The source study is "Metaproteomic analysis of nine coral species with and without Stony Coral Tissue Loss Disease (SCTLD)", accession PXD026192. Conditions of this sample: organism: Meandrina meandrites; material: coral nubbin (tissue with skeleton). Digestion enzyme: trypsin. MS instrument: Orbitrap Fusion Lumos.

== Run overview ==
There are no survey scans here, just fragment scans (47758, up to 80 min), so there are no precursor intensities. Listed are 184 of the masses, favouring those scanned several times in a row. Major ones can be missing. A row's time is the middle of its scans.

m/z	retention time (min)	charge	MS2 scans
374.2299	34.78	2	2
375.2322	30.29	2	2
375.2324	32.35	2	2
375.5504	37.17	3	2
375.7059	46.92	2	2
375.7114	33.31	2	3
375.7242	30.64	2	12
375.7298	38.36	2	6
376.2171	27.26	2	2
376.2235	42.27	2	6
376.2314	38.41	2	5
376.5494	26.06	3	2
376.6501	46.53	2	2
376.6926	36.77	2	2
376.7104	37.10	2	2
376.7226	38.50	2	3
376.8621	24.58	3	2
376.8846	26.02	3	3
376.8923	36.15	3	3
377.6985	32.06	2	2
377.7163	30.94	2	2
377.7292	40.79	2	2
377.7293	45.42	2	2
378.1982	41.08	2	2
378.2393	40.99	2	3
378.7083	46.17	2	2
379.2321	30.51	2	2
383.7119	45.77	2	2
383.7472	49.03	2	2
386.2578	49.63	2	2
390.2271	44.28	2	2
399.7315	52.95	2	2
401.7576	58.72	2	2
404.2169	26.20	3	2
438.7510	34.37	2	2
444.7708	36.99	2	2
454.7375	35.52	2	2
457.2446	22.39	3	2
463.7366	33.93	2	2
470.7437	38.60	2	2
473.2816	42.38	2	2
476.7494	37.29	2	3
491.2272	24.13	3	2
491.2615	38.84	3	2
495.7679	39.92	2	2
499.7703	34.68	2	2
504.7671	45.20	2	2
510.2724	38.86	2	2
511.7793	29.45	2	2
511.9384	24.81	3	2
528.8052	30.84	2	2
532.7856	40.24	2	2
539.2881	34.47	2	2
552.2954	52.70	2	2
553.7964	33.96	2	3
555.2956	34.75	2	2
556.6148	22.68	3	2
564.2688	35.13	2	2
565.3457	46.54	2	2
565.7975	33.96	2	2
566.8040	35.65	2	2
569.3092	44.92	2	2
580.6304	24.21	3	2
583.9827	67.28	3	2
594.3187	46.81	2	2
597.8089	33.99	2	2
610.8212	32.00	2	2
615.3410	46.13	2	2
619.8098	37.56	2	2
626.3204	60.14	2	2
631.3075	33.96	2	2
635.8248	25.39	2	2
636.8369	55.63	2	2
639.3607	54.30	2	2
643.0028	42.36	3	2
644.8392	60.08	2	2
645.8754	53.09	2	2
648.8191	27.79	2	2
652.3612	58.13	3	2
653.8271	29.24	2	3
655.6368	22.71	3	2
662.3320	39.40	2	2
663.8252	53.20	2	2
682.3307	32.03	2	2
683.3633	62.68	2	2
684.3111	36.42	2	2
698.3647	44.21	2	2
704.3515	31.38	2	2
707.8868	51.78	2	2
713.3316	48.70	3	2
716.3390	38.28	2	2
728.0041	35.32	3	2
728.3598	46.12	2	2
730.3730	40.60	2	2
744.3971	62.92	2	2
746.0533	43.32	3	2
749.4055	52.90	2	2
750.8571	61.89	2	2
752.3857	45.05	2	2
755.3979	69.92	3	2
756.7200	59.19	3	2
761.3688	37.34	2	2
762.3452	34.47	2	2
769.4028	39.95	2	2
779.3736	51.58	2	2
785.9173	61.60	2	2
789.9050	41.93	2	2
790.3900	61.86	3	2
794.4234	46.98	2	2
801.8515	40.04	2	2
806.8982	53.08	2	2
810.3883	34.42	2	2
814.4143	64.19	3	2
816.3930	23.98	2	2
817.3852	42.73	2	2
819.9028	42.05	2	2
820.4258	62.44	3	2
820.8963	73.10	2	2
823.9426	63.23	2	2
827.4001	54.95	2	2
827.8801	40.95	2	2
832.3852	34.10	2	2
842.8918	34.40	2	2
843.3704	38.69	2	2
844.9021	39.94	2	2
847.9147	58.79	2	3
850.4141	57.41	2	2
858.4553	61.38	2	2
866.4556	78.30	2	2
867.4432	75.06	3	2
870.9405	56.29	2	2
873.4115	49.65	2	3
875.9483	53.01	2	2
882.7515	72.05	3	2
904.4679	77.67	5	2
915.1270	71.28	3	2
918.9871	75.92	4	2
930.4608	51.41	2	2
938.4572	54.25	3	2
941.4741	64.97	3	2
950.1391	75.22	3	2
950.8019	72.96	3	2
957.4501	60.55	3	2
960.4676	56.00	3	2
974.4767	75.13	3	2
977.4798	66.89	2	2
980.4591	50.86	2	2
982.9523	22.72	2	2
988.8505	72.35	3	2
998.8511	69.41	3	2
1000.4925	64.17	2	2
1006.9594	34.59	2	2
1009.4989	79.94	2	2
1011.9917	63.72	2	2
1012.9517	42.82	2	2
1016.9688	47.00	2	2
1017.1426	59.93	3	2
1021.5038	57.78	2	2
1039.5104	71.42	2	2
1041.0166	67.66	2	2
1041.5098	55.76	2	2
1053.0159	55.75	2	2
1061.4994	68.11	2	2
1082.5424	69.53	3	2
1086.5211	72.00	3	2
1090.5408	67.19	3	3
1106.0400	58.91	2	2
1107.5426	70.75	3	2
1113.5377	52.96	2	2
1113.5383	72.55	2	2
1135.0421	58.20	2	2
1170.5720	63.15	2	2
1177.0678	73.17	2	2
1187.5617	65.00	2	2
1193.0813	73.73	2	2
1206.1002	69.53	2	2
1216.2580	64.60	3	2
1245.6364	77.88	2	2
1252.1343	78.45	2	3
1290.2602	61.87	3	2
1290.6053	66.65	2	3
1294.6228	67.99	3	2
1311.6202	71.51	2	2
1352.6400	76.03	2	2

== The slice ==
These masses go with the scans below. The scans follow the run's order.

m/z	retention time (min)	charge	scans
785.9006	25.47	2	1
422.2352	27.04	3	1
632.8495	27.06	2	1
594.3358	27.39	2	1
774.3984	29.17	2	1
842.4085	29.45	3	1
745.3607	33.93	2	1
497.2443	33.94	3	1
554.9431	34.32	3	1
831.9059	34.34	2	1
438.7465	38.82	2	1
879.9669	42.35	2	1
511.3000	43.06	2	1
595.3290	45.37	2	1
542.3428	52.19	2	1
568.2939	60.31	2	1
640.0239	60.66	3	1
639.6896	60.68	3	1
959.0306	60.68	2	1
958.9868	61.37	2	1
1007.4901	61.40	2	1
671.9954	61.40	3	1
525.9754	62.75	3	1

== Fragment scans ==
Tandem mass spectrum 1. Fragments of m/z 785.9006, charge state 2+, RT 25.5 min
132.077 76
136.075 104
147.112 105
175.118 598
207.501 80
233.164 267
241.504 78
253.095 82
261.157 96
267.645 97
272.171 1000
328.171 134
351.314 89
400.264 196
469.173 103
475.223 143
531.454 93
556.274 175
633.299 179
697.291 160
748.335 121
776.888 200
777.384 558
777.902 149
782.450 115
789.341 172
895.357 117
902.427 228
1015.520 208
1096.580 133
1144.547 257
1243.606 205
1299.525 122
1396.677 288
Marked peaks: 175.12: y1 | 475.22: y4 | 789.34: y7 | 902.43: y8 | 1015.52: y9 | 1144.55: y10 | 1243.61: y11 | 328.17: b3 | 556.27: b5 | 782.45: b7 | 1096.58: b10 | 1396.68: b13 | 776.89: precursor-H2O^2+ | 777.38: precursor-NH3^2+
Leading candidate: NGRVEIIANEQGN(+0.98)R
How sure: 98%
Not ruled out: nothing close

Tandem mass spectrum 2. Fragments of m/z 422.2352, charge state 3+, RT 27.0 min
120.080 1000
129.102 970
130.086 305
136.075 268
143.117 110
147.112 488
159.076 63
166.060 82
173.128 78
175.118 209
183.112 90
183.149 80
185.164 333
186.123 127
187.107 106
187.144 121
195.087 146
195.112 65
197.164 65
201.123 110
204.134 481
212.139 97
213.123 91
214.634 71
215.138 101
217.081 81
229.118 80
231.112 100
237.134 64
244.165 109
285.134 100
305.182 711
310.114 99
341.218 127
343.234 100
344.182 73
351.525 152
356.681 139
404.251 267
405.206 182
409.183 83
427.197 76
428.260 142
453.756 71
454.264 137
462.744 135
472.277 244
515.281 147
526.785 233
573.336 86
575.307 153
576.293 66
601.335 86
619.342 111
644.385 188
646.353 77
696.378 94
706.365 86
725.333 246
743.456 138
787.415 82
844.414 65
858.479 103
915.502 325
Marked peaks: 147.11: y1 | 204.13: y2 | 305.18: y3 | 404.25: y4 | 646.35: y6 | 343.23: b3 | 472.28: b4 | 619.34: b5 | 129.10: y1-H2O | 130.09: y1-NH3 | 186.12: y2-H2O | 187.11: y2-NH3 | 515.28: y5-NH3 | 212.14: b2-H2O | 213.12: b2-NH3 | 454.26: b4-H2O | 601.34: b5-H2O | 844.41: b7-NH3 | 159.08: internal TG | 173.13: internal VT-CO | 183.11: internal VT-H2O | 187.14: internal TL-CO | 201.12: internal VT | 215.14: internal TL | 344.18: internal TLE | 120.08: immonium F
Leading candidate: KTLEFNQVTGK
How sure: 99%
Not ruled out: nothing close
Further peaks fit a co-eluting peptide: LVHGDVFRPPK [z=3] - 244.17: y2 | 341.22: y3 | 644.39: y5 | 743.46: y6 | 858.48: y7 | 915.50: y8

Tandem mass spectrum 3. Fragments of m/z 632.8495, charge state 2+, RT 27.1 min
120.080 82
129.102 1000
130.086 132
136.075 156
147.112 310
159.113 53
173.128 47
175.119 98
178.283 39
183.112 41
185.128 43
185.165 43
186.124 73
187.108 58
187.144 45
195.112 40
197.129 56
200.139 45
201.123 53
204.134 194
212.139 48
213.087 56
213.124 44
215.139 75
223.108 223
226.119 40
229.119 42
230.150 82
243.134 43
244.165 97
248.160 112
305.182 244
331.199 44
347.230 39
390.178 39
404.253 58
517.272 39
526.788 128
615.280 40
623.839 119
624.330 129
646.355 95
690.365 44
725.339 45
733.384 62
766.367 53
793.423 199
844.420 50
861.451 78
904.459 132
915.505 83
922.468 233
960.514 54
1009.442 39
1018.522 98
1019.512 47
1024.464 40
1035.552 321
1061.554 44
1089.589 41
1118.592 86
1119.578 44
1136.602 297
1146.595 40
Same neutral mass as scan 2, in a different charge state and at about the same time. Shared peaks include that scan's y1, y2, y3, y4 and y6.
Marked peaks: 147.11: y1 | 204.13: y2 | 305.18: y3 | 404.25: y4 | 646.36: y6 | 793.42: y7 | 922.47: y8 | 1035.55: y9 | 1136.60: y10 | 230.15: b2 | 733.38: b6 | 861.45: b7 | 960.51: b8 | 1061.55: b9 | 1118.59: b10 | 129.10: y1-H2O | 130.09: y1-NH3 | 186.12: y2-H2O | 187.11: y2-NH3 | 904.46: y8-H2O | 1018.52: y9-NH3 | 1119.58: y10-NH3 | 212.14: b2-H2O | 213.12: b2-NH3 | 844.42: b7-NH3 | 623.84: precursor-H2O^2+ | 624.33: precursor-NH3^2+ | 173.13: internal VT-CO | 183.11: internal VT-H2O | 187.14: internal TL-CO | 197.13: internal TL-H2O | 201.12: internal VT | 215.14: internal TL | 243.13: internal LE | 390.18: internal FNQ | 120.08: immonium F
Leading candidate: KTLEFNQVTGK
How sure: 99%
Not ruled out: nothing close

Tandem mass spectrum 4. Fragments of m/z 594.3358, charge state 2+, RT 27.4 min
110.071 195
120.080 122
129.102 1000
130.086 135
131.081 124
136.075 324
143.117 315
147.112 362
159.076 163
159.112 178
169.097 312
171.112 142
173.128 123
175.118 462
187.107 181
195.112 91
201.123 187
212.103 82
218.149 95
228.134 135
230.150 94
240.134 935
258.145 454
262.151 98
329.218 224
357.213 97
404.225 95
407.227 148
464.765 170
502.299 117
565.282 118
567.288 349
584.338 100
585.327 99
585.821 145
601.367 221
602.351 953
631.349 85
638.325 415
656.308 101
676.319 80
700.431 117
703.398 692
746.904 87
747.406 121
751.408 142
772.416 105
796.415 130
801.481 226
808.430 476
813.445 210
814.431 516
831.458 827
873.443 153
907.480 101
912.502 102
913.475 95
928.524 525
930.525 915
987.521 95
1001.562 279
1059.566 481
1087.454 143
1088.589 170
Marked peaks: 147.11: y1 | 602.35: y6 | 703.40: y7 | 831.46: y8 | 930.53: y9 | 1001.56: y10 | 1088.59: y11 | 187.11: b2 | 258.15: b3 | 357.21: b4 | 129.10: y1-H2O | 130.09: y1-NH3 | 584.34: y6-H2O | 813.45: y8-H2O | 814.43: y8-NH3 | 407.23: y8-H2O^2+ | 169.10: b2-H2O | 240.13: b3-H2O | 159.11: a2 | 230.15: a3 | 329.22: a4 | 585.33: precursor-H2O^2+ | 585.82: precursor-NH3^2+ | 131.08: internal SA-CO | 143.12: internal AV-CO | 159.08: internal SA | 171.11: internal AV | 228.13: internal VQ
Leading candidate: VSAVQTPSGTIK
How sure: 99%
Not ruled out: nothing close

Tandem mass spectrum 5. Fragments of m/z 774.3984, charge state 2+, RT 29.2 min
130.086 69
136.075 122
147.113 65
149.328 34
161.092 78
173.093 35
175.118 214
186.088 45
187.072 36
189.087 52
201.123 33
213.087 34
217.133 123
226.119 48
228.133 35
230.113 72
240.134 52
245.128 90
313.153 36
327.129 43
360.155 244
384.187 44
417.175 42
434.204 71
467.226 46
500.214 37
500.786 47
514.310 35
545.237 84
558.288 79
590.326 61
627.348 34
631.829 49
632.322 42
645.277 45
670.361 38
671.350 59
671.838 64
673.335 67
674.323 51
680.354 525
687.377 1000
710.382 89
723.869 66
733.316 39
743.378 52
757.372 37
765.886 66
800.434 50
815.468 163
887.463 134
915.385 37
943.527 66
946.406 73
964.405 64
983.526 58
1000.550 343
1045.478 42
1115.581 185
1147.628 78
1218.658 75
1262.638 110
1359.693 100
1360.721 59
Marked peaks: 175.12: y1 | 590.33: y6 | 687.38: y7 | 815.47: y8 | 943.53: y9 | 1000.55: y10 | 500.79: y10^2+ | 1115.58: y11 | 558.29: y11^2+ | 1262.64: y12 | 631.83: y12^2+ | 1359.69: y13 | 680.35: y13^2+ | 723.87: y14^2+ | 189.09: b2 | 733.32: b7 | 670.36: y7-NH3 | 983.53: y10-NH3 | 671.35: y13-H2O^2+ | 671.84: y13-NH3^2+ | 161.09: a2 | 765.89: precursor-NH3^2+ | 186.09: internal GQ | 217.13: internal PF-CO | 245.13: internal PF | 360.16: internal PFD | 417.18: internal PFDG | 545.24: internal PFDGQ
Leading candidate: TSPFDGQKPGTSGLR
How sure: 99%
Not ruled out: nothing close

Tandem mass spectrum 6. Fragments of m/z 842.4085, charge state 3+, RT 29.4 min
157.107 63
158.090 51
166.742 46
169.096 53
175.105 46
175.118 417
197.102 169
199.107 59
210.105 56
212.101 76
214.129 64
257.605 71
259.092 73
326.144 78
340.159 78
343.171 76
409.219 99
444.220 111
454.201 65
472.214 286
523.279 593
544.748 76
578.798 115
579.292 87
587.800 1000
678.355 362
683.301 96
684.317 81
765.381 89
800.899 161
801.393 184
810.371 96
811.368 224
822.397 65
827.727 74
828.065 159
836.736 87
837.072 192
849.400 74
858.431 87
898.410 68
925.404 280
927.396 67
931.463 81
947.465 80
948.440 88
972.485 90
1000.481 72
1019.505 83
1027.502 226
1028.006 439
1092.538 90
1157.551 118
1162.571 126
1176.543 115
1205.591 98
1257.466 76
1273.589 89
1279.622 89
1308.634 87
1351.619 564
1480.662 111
Marked peaks: nothing assigned
Leading candidate: unassigned

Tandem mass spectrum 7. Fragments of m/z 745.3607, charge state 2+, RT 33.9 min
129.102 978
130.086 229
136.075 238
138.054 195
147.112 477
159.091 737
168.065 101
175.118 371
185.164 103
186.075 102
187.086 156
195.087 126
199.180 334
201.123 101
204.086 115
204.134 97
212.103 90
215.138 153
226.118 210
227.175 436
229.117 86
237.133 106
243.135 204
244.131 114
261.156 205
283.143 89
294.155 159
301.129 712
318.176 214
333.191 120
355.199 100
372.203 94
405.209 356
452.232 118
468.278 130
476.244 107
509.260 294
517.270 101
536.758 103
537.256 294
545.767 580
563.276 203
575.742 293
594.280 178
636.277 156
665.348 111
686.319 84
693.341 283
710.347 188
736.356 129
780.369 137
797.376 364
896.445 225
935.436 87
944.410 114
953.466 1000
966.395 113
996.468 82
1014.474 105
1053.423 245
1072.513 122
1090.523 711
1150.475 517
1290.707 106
Marked peaks: 147.11: y1 | 261.16: y2 | 318.18: y3 | 405.21: y4 | 476.24: y5 | 563.28: y6 | 710.35: y7 | 797.38: y8 | 896.45: y9 | 953.47: y10 | 1090.52: y11 | 545.77: y11^2+ | 301.13: b3 | 537.26: b5 | 594.28: b6 | 693.34: b7 | 780.37: b8 | 1014.47: b10 | 129.10: y1-H2O | 130.09: y1-NH3 | 244.13: y2-NH3 | 1072.51: y11-H2O | 536.76: y11-H2O^2+ | 996.47: b10-H2O | 509.26: a5 | 665.35: a7 | 736.36: precursor-H2O^2+ | 195.09: internal HG | 237.13: internal VH | 294.16: internal VHG | 159.09: immonium W
Leading candidate: GGWVHGVSFSASGNK
How sure: 99%
Not ruled out: nothing close

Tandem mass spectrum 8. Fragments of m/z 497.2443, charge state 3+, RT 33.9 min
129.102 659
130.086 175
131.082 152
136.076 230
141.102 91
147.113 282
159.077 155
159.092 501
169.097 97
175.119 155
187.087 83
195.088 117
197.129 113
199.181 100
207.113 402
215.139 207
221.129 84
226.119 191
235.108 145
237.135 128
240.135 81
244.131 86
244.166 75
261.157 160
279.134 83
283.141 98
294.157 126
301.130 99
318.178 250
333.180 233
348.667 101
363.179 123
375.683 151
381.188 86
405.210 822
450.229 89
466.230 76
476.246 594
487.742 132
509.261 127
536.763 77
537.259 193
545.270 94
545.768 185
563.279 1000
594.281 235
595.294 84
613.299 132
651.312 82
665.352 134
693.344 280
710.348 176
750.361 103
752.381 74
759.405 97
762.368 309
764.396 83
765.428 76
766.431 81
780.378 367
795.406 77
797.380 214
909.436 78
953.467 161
The same neutral mass as scan 7, at another charge and at about the same time. Shared peaks include scan 7's y3, y4, y5, y6, y7, y8, y10 and y11^2+.
Marked peaks: 147.11: y1 | 261.16: y2 | 131.08: y2^2+ | 318.18: y3 | 405.21: y4 | 476.25: y5 | 563.28: y6 | 710.35: y7 | 797.38: y8 | 953.47: y10 | 545.77: y11^2+ | 301.13: b3 | 537.26: b5 | 594.28: b6 | 693.34: b7 | 780.38: b8 | 129.10: y1-H2O | 130.09: y1-NH3 | 244.13: y2-NH3 | 545.27: y6-H2O | 536.76: y11-H2O^2+ | 762.37: b8-H2O | 909.44: b9-H2O | 509.26: a5 | 665.35: a7 | 752.38: a8 | 159.08: internal SA | 195.09: internal HG | 207.11: internal SF-CO | 235.11: internal SF | 237.14: internal VH | 294.16: internal VHG | 381.19: internal HGVS | 159.09: immonium W
Leading candidate: GGWVHGVSFSASGNK
How sure: 99%
Not ruled out: nothing close

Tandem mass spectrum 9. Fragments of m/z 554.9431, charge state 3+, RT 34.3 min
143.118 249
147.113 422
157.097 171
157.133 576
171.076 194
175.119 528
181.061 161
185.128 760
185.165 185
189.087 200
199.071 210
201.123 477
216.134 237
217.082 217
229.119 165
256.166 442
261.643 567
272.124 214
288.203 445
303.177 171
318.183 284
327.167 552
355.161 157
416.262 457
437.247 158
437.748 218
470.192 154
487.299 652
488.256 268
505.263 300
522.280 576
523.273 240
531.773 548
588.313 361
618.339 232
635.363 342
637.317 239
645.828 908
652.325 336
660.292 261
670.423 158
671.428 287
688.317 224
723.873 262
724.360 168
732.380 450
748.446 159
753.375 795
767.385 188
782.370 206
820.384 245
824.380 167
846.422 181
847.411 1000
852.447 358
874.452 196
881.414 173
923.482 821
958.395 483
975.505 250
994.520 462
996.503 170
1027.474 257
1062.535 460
Marked peaks: 175.12: y1 | 303.18: y2 | 416.26: y3 | 487.30: y4 | 618.34: y5 | 732.38: y6 | 847.41: y7 | 975.51: y8 | 488.26: y8^2+ | 1062.54: y9 | 531.77: y9^2+ | 588.31: y10^2+ | 645.83: y11^2+ | 723.87: y13^2+ | 767.39: y14^2+ | 217.08: b2 | 688.32: b7 | 637.32: y11-NH3^2+ | 199.07: b2-H2O | 355.16: b4-H2O | 470.19: b5-H2O | 1027.47: b10-H2O | 189.09: a2 | 272.12: internal GVD
Leading candidate: ESGVDLSKDNMALQR
How sure: 99%
Not ruled out: nothing close

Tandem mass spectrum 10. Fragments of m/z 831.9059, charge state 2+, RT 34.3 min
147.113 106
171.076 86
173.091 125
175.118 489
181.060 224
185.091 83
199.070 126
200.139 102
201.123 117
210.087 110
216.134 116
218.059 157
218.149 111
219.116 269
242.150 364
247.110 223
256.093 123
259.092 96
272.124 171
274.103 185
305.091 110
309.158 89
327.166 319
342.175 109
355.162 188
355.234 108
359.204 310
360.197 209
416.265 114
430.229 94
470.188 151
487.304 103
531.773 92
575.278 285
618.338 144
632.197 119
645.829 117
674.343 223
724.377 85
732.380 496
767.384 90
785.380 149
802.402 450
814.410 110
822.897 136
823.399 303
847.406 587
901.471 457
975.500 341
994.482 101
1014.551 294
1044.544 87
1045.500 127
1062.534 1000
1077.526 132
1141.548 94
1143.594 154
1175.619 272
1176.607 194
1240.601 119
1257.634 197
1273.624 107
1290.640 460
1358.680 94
The same neutral mass as scan 9, in a different charge state and at about the same time. Shared peaks include that scan's y5, y6, y7, y8, y9, y9^2+, y11^2+ and y14^2+.
Marked peaks: 175.12: y1 | 416.27: y3 | 487.30: y4 | 618.34: y5 | 732.38: y6 | 847.41: y7 | 975.50: y8 | 1062.53: y9 | 531.77: y9^2+ | 1175.62: y10 | 1290.64: y11 | 645.83: y11^2+ | 767.38: y14^2+ | 274.10: b3 | 1273.62: y11-NH3 | 199.07: b2-H2O | 256.09: b3-H2O | 355.16: b4-H2O | 470.19: b5-H2O | 822.90: precursor-H2O^2+ | 823.40: precursor-NH3^2+ | 201.12: internal LS | 216.13: internal SK | 242.15: internal LQ | 272.12: internal GVD
Leading candidate: ESGVDLSKDNMALQR
How sure: 90%
Not ruled out: nothing close

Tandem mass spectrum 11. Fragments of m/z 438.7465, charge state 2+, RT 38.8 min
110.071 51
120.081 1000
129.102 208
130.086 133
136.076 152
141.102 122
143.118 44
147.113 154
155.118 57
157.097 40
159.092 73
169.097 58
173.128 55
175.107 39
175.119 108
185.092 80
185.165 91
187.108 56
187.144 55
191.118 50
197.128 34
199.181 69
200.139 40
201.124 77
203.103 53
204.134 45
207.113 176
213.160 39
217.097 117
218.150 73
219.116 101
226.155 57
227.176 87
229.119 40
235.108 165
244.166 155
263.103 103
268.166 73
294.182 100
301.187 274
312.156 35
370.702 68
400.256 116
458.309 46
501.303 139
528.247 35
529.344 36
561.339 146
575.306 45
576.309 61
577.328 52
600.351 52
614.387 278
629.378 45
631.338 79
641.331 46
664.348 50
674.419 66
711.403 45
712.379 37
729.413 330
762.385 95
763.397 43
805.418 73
Marked peaks: 147.11: y1 | 244.17: y2 | 301.19: y3 | 400.26: y4 | 501.30: y5 | 614.39: y6 | 729.41: y7 | 263.10: b2 | 576.31: b5 | 129.10: y1-H2O | 130.09: y1-NH3 | 226.16: y2-H2O | 711.40: y7-H2O | 235.11: a2 | 157.10: internal VG | 173.13: internal TV-CO | 201.12: internal TV | 229.12: internal DL | 120.08: immonium F
Leading candidate: FDLTVGPK
How sure: 99%
Not ruled out: nothing close

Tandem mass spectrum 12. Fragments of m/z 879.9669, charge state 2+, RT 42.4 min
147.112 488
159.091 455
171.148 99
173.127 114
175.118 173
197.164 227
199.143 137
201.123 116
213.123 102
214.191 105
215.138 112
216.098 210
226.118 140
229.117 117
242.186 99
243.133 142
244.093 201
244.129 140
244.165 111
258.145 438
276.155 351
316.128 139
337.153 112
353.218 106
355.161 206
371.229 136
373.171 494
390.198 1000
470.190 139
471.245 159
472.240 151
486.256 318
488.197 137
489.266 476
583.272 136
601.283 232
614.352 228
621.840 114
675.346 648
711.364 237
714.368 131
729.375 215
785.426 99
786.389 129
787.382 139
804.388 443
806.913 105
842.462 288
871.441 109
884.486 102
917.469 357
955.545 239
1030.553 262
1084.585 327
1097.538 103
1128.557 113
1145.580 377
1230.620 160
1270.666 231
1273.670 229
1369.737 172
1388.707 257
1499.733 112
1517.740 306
Marked peaks: nothing assigned
Leading candidate: unassigned

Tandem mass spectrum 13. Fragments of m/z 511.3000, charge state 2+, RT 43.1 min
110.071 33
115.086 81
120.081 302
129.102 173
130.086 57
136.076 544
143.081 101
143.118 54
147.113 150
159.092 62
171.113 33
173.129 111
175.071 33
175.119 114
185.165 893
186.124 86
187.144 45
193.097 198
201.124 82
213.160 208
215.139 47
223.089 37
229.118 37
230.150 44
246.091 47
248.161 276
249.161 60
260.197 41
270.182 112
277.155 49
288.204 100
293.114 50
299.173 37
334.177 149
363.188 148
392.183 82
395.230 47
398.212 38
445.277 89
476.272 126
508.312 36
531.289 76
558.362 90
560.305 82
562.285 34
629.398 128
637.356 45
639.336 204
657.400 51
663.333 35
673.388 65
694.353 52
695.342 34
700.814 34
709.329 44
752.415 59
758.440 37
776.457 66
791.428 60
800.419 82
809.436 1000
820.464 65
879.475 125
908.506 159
Marked peaks: 147.11: y1 | 248.16: y2 | 363.19: y3 | 476.27: y4 | 639.34: y5 | 752.42: y6 | 809.44: y7 | 908.51: y8 | 213.16: b2 | 270.18: b3 | 129.10: y1-H2O | 130.09: y1-NH3 | 230.15: y2-H2O | 791.43: y7-H2O | 185.17: a2 | 143.12: internal GL-CO | 171.11: internal GL | 201.12: internal LD-CO | 229.12: internal LD | 249.16: internal LY-CO | 277.16: internal LY | 334.18: internal GLY | 392.18: internal YLD | 136.08: immonium Y
Leading candidate: LVGLYLDTK
How sure: 99%
Not ruled out: nothing close

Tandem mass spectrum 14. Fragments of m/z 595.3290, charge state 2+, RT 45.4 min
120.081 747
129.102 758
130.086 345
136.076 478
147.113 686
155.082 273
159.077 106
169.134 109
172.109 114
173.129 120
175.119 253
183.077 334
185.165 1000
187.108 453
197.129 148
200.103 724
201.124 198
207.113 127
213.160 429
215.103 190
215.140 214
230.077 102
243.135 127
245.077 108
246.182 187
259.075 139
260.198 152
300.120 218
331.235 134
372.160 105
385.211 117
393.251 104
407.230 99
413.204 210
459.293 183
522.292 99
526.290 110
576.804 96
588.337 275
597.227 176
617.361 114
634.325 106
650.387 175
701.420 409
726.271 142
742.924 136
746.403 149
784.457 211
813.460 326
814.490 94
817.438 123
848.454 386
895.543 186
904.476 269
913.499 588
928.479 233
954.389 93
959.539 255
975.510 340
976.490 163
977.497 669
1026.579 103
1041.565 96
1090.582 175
Marked peaks: 147.11: y1 | 260.20: y2 | 331.24: y3 | 459.29: y4 | 588.34: y5 | 701.42: y6 | 848.45: y7 | 977.50: y8 | 1090.58: y9 | 213.16: b2 | 129.10: y1-H2O | 130.09: y1-NH3 | 784.46: y7-CH4SO | 913.50: y8-CH4SO | 1026.58: y9-CH4SO | 185.17: a2
Leading candidate: VLEM(+15.99)LEQALK
How sure: 99%
Not ruled out: nothing close
Further peaks fit a co-eluting peptide: DVASAESLLER [z=2] - 175.12: y1 | 215.10: b2 | 617.36: y5 | 746.40: y6 | 817.44: y7 | 904.48: y8 | 975.51: y9

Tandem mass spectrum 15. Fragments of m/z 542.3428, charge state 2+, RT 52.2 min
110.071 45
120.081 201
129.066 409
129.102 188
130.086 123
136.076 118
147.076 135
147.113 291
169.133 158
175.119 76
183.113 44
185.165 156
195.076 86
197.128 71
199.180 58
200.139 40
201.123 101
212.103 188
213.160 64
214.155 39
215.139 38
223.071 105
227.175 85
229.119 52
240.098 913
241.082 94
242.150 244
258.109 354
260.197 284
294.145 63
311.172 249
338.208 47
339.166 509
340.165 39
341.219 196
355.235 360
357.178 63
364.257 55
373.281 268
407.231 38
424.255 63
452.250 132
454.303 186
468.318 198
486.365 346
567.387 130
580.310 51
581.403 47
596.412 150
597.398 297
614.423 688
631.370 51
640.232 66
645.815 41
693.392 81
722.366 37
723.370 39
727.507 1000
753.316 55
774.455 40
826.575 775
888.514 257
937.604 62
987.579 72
Marked peaks: 147.11: y1 | 260.20: y2 | 373.28: y3 | 486.37: y4 | 614.42: y5 | 727.51: y6 | 364.26: y6^2+ | 826.58: y7 | 258.11: b2 | 357.18: b3 | 129.10: y1-H2O | 130.09: y1-NH3 | 597.40: y5-NH3 | 937.60: y8-NH3 | 240.10: b2-H2O | 241.08: b2-NH3 | 339.17: b3-H2O | 452.25: b4-H2O | 580.31: b5-H2O | 693.39: b6-H2O | 185.17: internal VI-CO | 199.18: internal LL-CO | 213.16: internal VI | 214.16: internal IQ-CO | 227.18: internal LL | 242.15: internal IQ | 341.22: internal QVI | 355.24: internal IQL | 454.30: internal VIQL | 468.32: internal IQLL
Leading candidate: EQVIQLLLK
How sure: 99%
Not ruled out: nothing close

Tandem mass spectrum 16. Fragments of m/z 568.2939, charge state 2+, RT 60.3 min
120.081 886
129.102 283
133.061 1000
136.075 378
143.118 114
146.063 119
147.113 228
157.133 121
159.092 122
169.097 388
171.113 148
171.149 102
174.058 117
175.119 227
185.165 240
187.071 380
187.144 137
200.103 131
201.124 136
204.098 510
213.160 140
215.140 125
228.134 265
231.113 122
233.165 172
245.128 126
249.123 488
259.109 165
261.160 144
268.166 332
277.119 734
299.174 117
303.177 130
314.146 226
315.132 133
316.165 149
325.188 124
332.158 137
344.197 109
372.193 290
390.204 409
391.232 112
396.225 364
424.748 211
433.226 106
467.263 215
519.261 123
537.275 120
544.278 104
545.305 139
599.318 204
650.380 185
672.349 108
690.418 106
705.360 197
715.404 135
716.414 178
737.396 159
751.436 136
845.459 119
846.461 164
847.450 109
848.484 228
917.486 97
Marked peaks: 133.06: y1 | 204.10: y2 | 332.16: y3 | 599.32: y6 | 277.12: b2 | 390.20: b3 | 537.28: b4 | 705.36: b6 | 187.07: y2-NH3 | 314.15: y3-H2O | 315.13: y3-NH3 | 259.11: b2-H2O | 372.19: b3-H2O | 519.26: b4-H2O | 249.12: a2 | 143.12: internal AV-CO | 169.10: internal PA | 171.11: internal AV | 200.10: internal QA | 228.13: internal VQ | 233.17: internal FI-CO | 245.13: internal FP | 261.16: internal FI | 268.17: internal PAV | 299.17: internal AVQ | 316.17: internal FPA | 396.23: internal PAVQ | 467.26: internal PAVQA | 120.08: immonium F
Leading candidate: EFIFPAVQAN
How sure: 99%
Not ruled out: nothing close

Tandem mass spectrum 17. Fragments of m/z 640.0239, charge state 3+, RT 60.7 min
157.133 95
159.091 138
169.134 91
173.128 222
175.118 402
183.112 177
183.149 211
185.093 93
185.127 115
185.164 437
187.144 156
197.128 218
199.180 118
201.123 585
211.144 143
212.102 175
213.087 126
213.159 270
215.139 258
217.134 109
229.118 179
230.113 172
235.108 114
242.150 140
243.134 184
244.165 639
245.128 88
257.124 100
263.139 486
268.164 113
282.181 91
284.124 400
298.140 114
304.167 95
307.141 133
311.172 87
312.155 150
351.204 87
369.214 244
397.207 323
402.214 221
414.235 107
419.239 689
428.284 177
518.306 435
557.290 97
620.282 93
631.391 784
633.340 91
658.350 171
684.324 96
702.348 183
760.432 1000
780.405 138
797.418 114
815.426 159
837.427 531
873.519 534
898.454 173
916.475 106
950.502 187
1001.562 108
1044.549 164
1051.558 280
Marked peaks: 175.12: y1 | 419.24: y3 | 518.31: y4 | 631.39: y5 | 760.43: y6 | 873.52: y7 | 213.16: b2 | 702.35: b7 | 815.43: b8 | 916.48: b9 | 402.21: y3-NH3 | 797.42: b8-H2O | 185.16: a2 | 268.16: internal PGL | 369.21: internal PGLT
Leading candidate: VLTM(+15.99)SPGLTQLEIVPFR isolated at M+1
How sure: 85%
Not ruled out: VLTMSP(+15.99)GLTQLEIVPFR isolated at M+1, probability 15%
Localization is not certain.

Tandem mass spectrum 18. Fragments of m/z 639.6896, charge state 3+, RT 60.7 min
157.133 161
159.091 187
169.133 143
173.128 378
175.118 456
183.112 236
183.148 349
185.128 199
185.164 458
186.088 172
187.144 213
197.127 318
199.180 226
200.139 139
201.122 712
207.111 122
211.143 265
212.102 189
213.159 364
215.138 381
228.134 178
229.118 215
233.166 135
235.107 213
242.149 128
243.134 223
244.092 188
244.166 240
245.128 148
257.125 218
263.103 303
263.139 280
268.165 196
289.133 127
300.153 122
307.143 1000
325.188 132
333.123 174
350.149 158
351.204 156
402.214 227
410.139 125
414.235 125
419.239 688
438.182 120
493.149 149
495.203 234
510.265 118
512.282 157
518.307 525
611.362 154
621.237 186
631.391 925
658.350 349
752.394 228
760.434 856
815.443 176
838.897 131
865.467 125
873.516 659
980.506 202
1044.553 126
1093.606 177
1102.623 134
Marked peaks: 175.12: y1 | 419.24: y3 | 518.31: y4 | 631.39: y5 | 760.43: y6 | 873.52: y7 | 1102.62: y9 | 213.16: b2 | 402.21: y3-NH3 | 185.16: a2 | 268.17: internal PGL
Leading candidate: VLTM(+15.99)SPGLTQLEIVPFR
How sure: 98%
Not ruled out: nothing close

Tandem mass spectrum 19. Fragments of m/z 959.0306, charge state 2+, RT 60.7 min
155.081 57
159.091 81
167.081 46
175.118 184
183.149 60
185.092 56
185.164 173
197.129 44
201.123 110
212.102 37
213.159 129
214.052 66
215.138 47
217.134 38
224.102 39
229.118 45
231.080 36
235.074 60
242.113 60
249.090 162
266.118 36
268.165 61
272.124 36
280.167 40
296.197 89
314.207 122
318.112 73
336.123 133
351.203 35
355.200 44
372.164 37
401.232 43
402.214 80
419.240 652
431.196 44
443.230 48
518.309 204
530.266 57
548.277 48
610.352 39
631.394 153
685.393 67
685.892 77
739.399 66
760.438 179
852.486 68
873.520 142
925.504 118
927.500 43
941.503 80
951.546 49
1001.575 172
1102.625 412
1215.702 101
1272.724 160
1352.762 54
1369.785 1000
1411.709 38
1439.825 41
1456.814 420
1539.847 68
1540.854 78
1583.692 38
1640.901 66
The same neutral mass as scan 18, in a different charge state and at about the same time. Shared peaks include scan 18's b2, y1, y3, y4, y5, y6, y7 and y9.
Marked peaks: 175.12: y1 | 419.24: y3 | 518.31: y4 | 631.39: y5 | 760.44: y6 | 873.52: y7 | 1001.58: y8 | 1102.63: y9 | 1215.70: y10 | 1272.72: y11 | 1369.79: y12 | 685.39: y12^2+ | 1456.81: y13 | 213.16: b2 | 314.21: b3 | 548.28: b5 | 401.23: y3-H2O | 402.21: y3-NH3 | 1352.76: y12-NH3 | 1539.85: y14-CH4SO | 1640.90: y15-CH4SO | 296.20: b3-H2O | 443.23: b4-H2O | 530.27: b5-H2O | 852.49: b9-CH4SO | 185.16: a2 | 155.08: internal PG | 167.08: internal SP-H2O | 185.09: internal SP | 197.13: internal VP | 215.14: internal LT | 224.10: internal SPG-H2O | 231.08: internal TM(+15.99)-H2O | 235.07: internal M(+15.99)S | 242.11: internal SPG | 249.09: internal TM(+15.99) | 268.17: internal PGL | 318.11: internal TM(+15.99)S-H2O | 336.12: internal TM(+15.99)S | 355.20: internal SPGL | 610.35: internal PGLTQL | 685.89: y12^2+ iso1 | 1540.85: y14-CH4SO iso1
Leading candidate: VLTM(+15.99)SPGLTQLEIVPFR
How sure: 99%
Not ruled out: nothing close

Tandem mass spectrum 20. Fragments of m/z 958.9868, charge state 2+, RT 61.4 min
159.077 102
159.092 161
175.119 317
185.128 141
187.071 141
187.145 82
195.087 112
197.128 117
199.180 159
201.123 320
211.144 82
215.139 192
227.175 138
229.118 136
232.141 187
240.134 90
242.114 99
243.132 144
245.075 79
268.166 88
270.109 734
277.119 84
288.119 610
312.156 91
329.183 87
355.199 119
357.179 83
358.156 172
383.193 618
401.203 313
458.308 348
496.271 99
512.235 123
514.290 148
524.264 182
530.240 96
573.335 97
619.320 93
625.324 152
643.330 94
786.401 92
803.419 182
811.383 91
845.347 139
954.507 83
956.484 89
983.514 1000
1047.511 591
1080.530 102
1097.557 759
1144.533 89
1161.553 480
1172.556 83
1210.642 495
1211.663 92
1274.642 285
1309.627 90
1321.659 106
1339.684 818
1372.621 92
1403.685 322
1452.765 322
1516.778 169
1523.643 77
Marked peaks: nothing assigned
Leading candidate: unassigned

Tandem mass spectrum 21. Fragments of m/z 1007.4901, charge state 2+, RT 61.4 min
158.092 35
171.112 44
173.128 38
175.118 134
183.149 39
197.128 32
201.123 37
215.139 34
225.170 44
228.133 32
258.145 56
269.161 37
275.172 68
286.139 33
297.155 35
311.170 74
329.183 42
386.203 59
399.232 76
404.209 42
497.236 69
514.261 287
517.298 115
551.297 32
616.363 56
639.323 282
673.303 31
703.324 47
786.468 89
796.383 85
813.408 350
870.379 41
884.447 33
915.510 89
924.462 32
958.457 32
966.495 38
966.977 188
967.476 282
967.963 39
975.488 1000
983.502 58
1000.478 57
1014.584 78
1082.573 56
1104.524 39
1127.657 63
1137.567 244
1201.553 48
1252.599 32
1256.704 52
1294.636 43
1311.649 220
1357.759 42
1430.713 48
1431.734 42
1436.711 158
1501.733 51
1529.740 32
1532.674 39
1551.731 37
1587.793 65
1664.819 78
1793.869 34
Marked peaks: 175.12: y1 | 703.32: y5 | 399.23: b3 | 514.26: b4 | 983.50: b9 | 1082.57: b10 | 1311.65: b12 | 1529.74: b14 | 158.09: y1-NH3 | 639.32: y5-CH4SO | 1436.71: y13-CH4SO | 1551.73: y14-CH4SO | 1793.87: y16-CH4SO | 497.24: b4-NH3 | 966.50: b9-NH3 | 1294.64: b12-NH3 | 975.49: precursor-CH4SO^2+
Leading candidate: RLEDLGDAIVNDFAYM(+15.99)R
How sure: 90%
Not ruled out: nothing close

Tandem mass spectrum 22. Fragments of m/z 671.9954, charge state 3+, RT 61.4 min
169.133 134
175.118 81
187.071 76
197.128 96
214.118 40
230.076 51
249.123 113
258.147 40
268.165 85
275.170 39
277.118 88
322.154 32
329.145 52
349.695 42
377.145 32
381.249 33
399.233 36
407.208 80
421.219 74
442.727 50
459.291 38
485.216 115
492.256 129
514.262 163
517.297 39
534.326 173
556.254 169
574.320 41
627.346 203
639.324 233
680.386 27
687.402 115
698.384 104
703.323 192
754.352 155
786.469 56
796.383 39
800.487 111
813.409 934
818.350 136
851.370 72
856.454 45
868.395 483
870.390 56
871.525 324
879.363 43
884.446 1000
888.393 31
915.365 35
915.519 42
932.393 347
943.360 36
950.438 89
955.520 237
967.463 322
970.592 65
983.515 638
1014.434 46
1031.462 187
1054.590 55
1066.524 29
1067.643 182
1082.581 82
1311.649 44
Same neutral mass as scan 21, in a different charge state and at about the same time. Shared peaks include scan 21's b3, b4, b9, b10, b12, y1 and y5.
Marked peaks: 175.12: y1 | 322.15: y2 | 485.22: y3 | 556.25: y4 | 703.32: y5 | 818.35: y6 | 932.39: y7 | 1031.46: y8 | 399.23: b3 | 514.26: b4 | 627.35: b5 | 983.52: b9 | 492.26: b9^2+ | 1082.58: b10 | 1311.65: b12 | 421.22: y3-CH4SO | 639.32: y5-CH4SO | 754.35: y6-CH4SO | 868.40: y7-CH4SO | 915.37: y7-NH3 | 967.46: y8-CH4SO | 1014.43: y8-NH3 | 249.12: b4-NH3^2+ | 955.52: a9 | 1054.59: a10 | 329.15: internal VND | 377.15: internal NDF
Leading candidate: RLEDLGDAIVNDFAYM(+15.99)R
How sure: 99%
Not ruled out: nothing close

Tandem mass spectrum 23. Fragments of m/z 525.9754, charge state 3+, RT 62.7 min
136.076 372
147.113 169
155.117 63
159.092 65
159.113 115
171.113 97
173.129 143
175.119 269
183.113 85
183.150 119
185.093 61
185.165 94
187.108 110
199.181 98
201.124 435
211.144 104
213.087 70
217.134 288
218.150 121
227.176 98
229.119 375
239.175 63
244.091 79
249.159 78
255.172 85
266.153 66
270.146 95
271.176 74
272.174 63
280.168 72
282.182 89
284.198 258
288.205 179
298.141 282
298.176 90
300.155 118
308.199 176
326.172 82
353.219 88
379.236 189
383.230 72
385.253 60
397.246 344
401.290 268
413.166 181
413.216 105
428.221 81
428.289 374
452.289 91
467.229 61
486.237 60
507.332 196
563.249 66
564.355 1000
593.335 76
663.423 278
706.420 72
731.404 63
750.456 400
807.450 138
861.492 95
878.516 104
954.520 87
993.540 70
Marked peaks: 175.12: y1 | 288.21: y2 | 401.29: y3 | 564.36: y4 | 663.42: y5 | 750.46: y6 | 878.52: y7 | 993.54: y8 | 171.11: b2 | 284.20: b3 | 271.18: y2-NH3 | 861.49: y7-NH3 | 136.08: immonium Y
Leading candidate: LGLLSVDQSVYLLR
How sure: 99%
Not ruled out: nothing close

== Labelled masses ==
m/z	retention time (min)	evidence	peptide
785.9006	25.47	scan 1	NGRVEIIANEQGN(+0.98)R
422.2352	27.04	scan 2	KTLEFNQVTGK
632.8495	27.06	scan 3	KTLEFNQVTGK
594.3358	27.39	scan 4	VSAVQTPSGTIK
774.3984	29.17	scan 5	TSPFDGQKPGTSGLR
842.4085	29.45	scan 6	not assigned
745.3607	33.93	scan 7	GGWVHGVSFSASGNK
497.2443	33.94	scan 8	GGWVHGVSFSASGNK
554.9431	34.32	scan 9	ESGVDLSKDNMALQR
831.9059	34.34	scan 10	ESGVDLSKDNMALQR
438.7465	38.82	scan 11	FDLTVGPK
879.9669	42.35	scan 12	not assigned
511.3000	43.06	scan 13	LVGLYLDTK
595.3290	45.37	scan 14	VLEM(+15.99)LEQALK
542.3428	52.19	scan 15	EQVIQLLLK
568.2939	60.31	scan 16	EFIFPAVQAN
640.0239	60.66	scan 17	VLTM(+15.99)SPGLTQLEIVPFR isolated at M+1 (site uncertain)
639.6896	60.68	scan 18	VLTM(+15.99)SPGLTQLEIVPFR
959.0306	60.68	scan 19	VLTM(+15.99)SPGLTQLEIVPFR
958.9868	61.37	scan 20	not assigned
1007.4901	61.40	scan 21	RLEDLGDAIVNDFAYM(+15.99)R
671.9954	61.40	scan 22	RLEDLGDAIVNDFAYM(+15.99)R
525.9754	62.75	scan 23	LGLLSVDQSVYLLR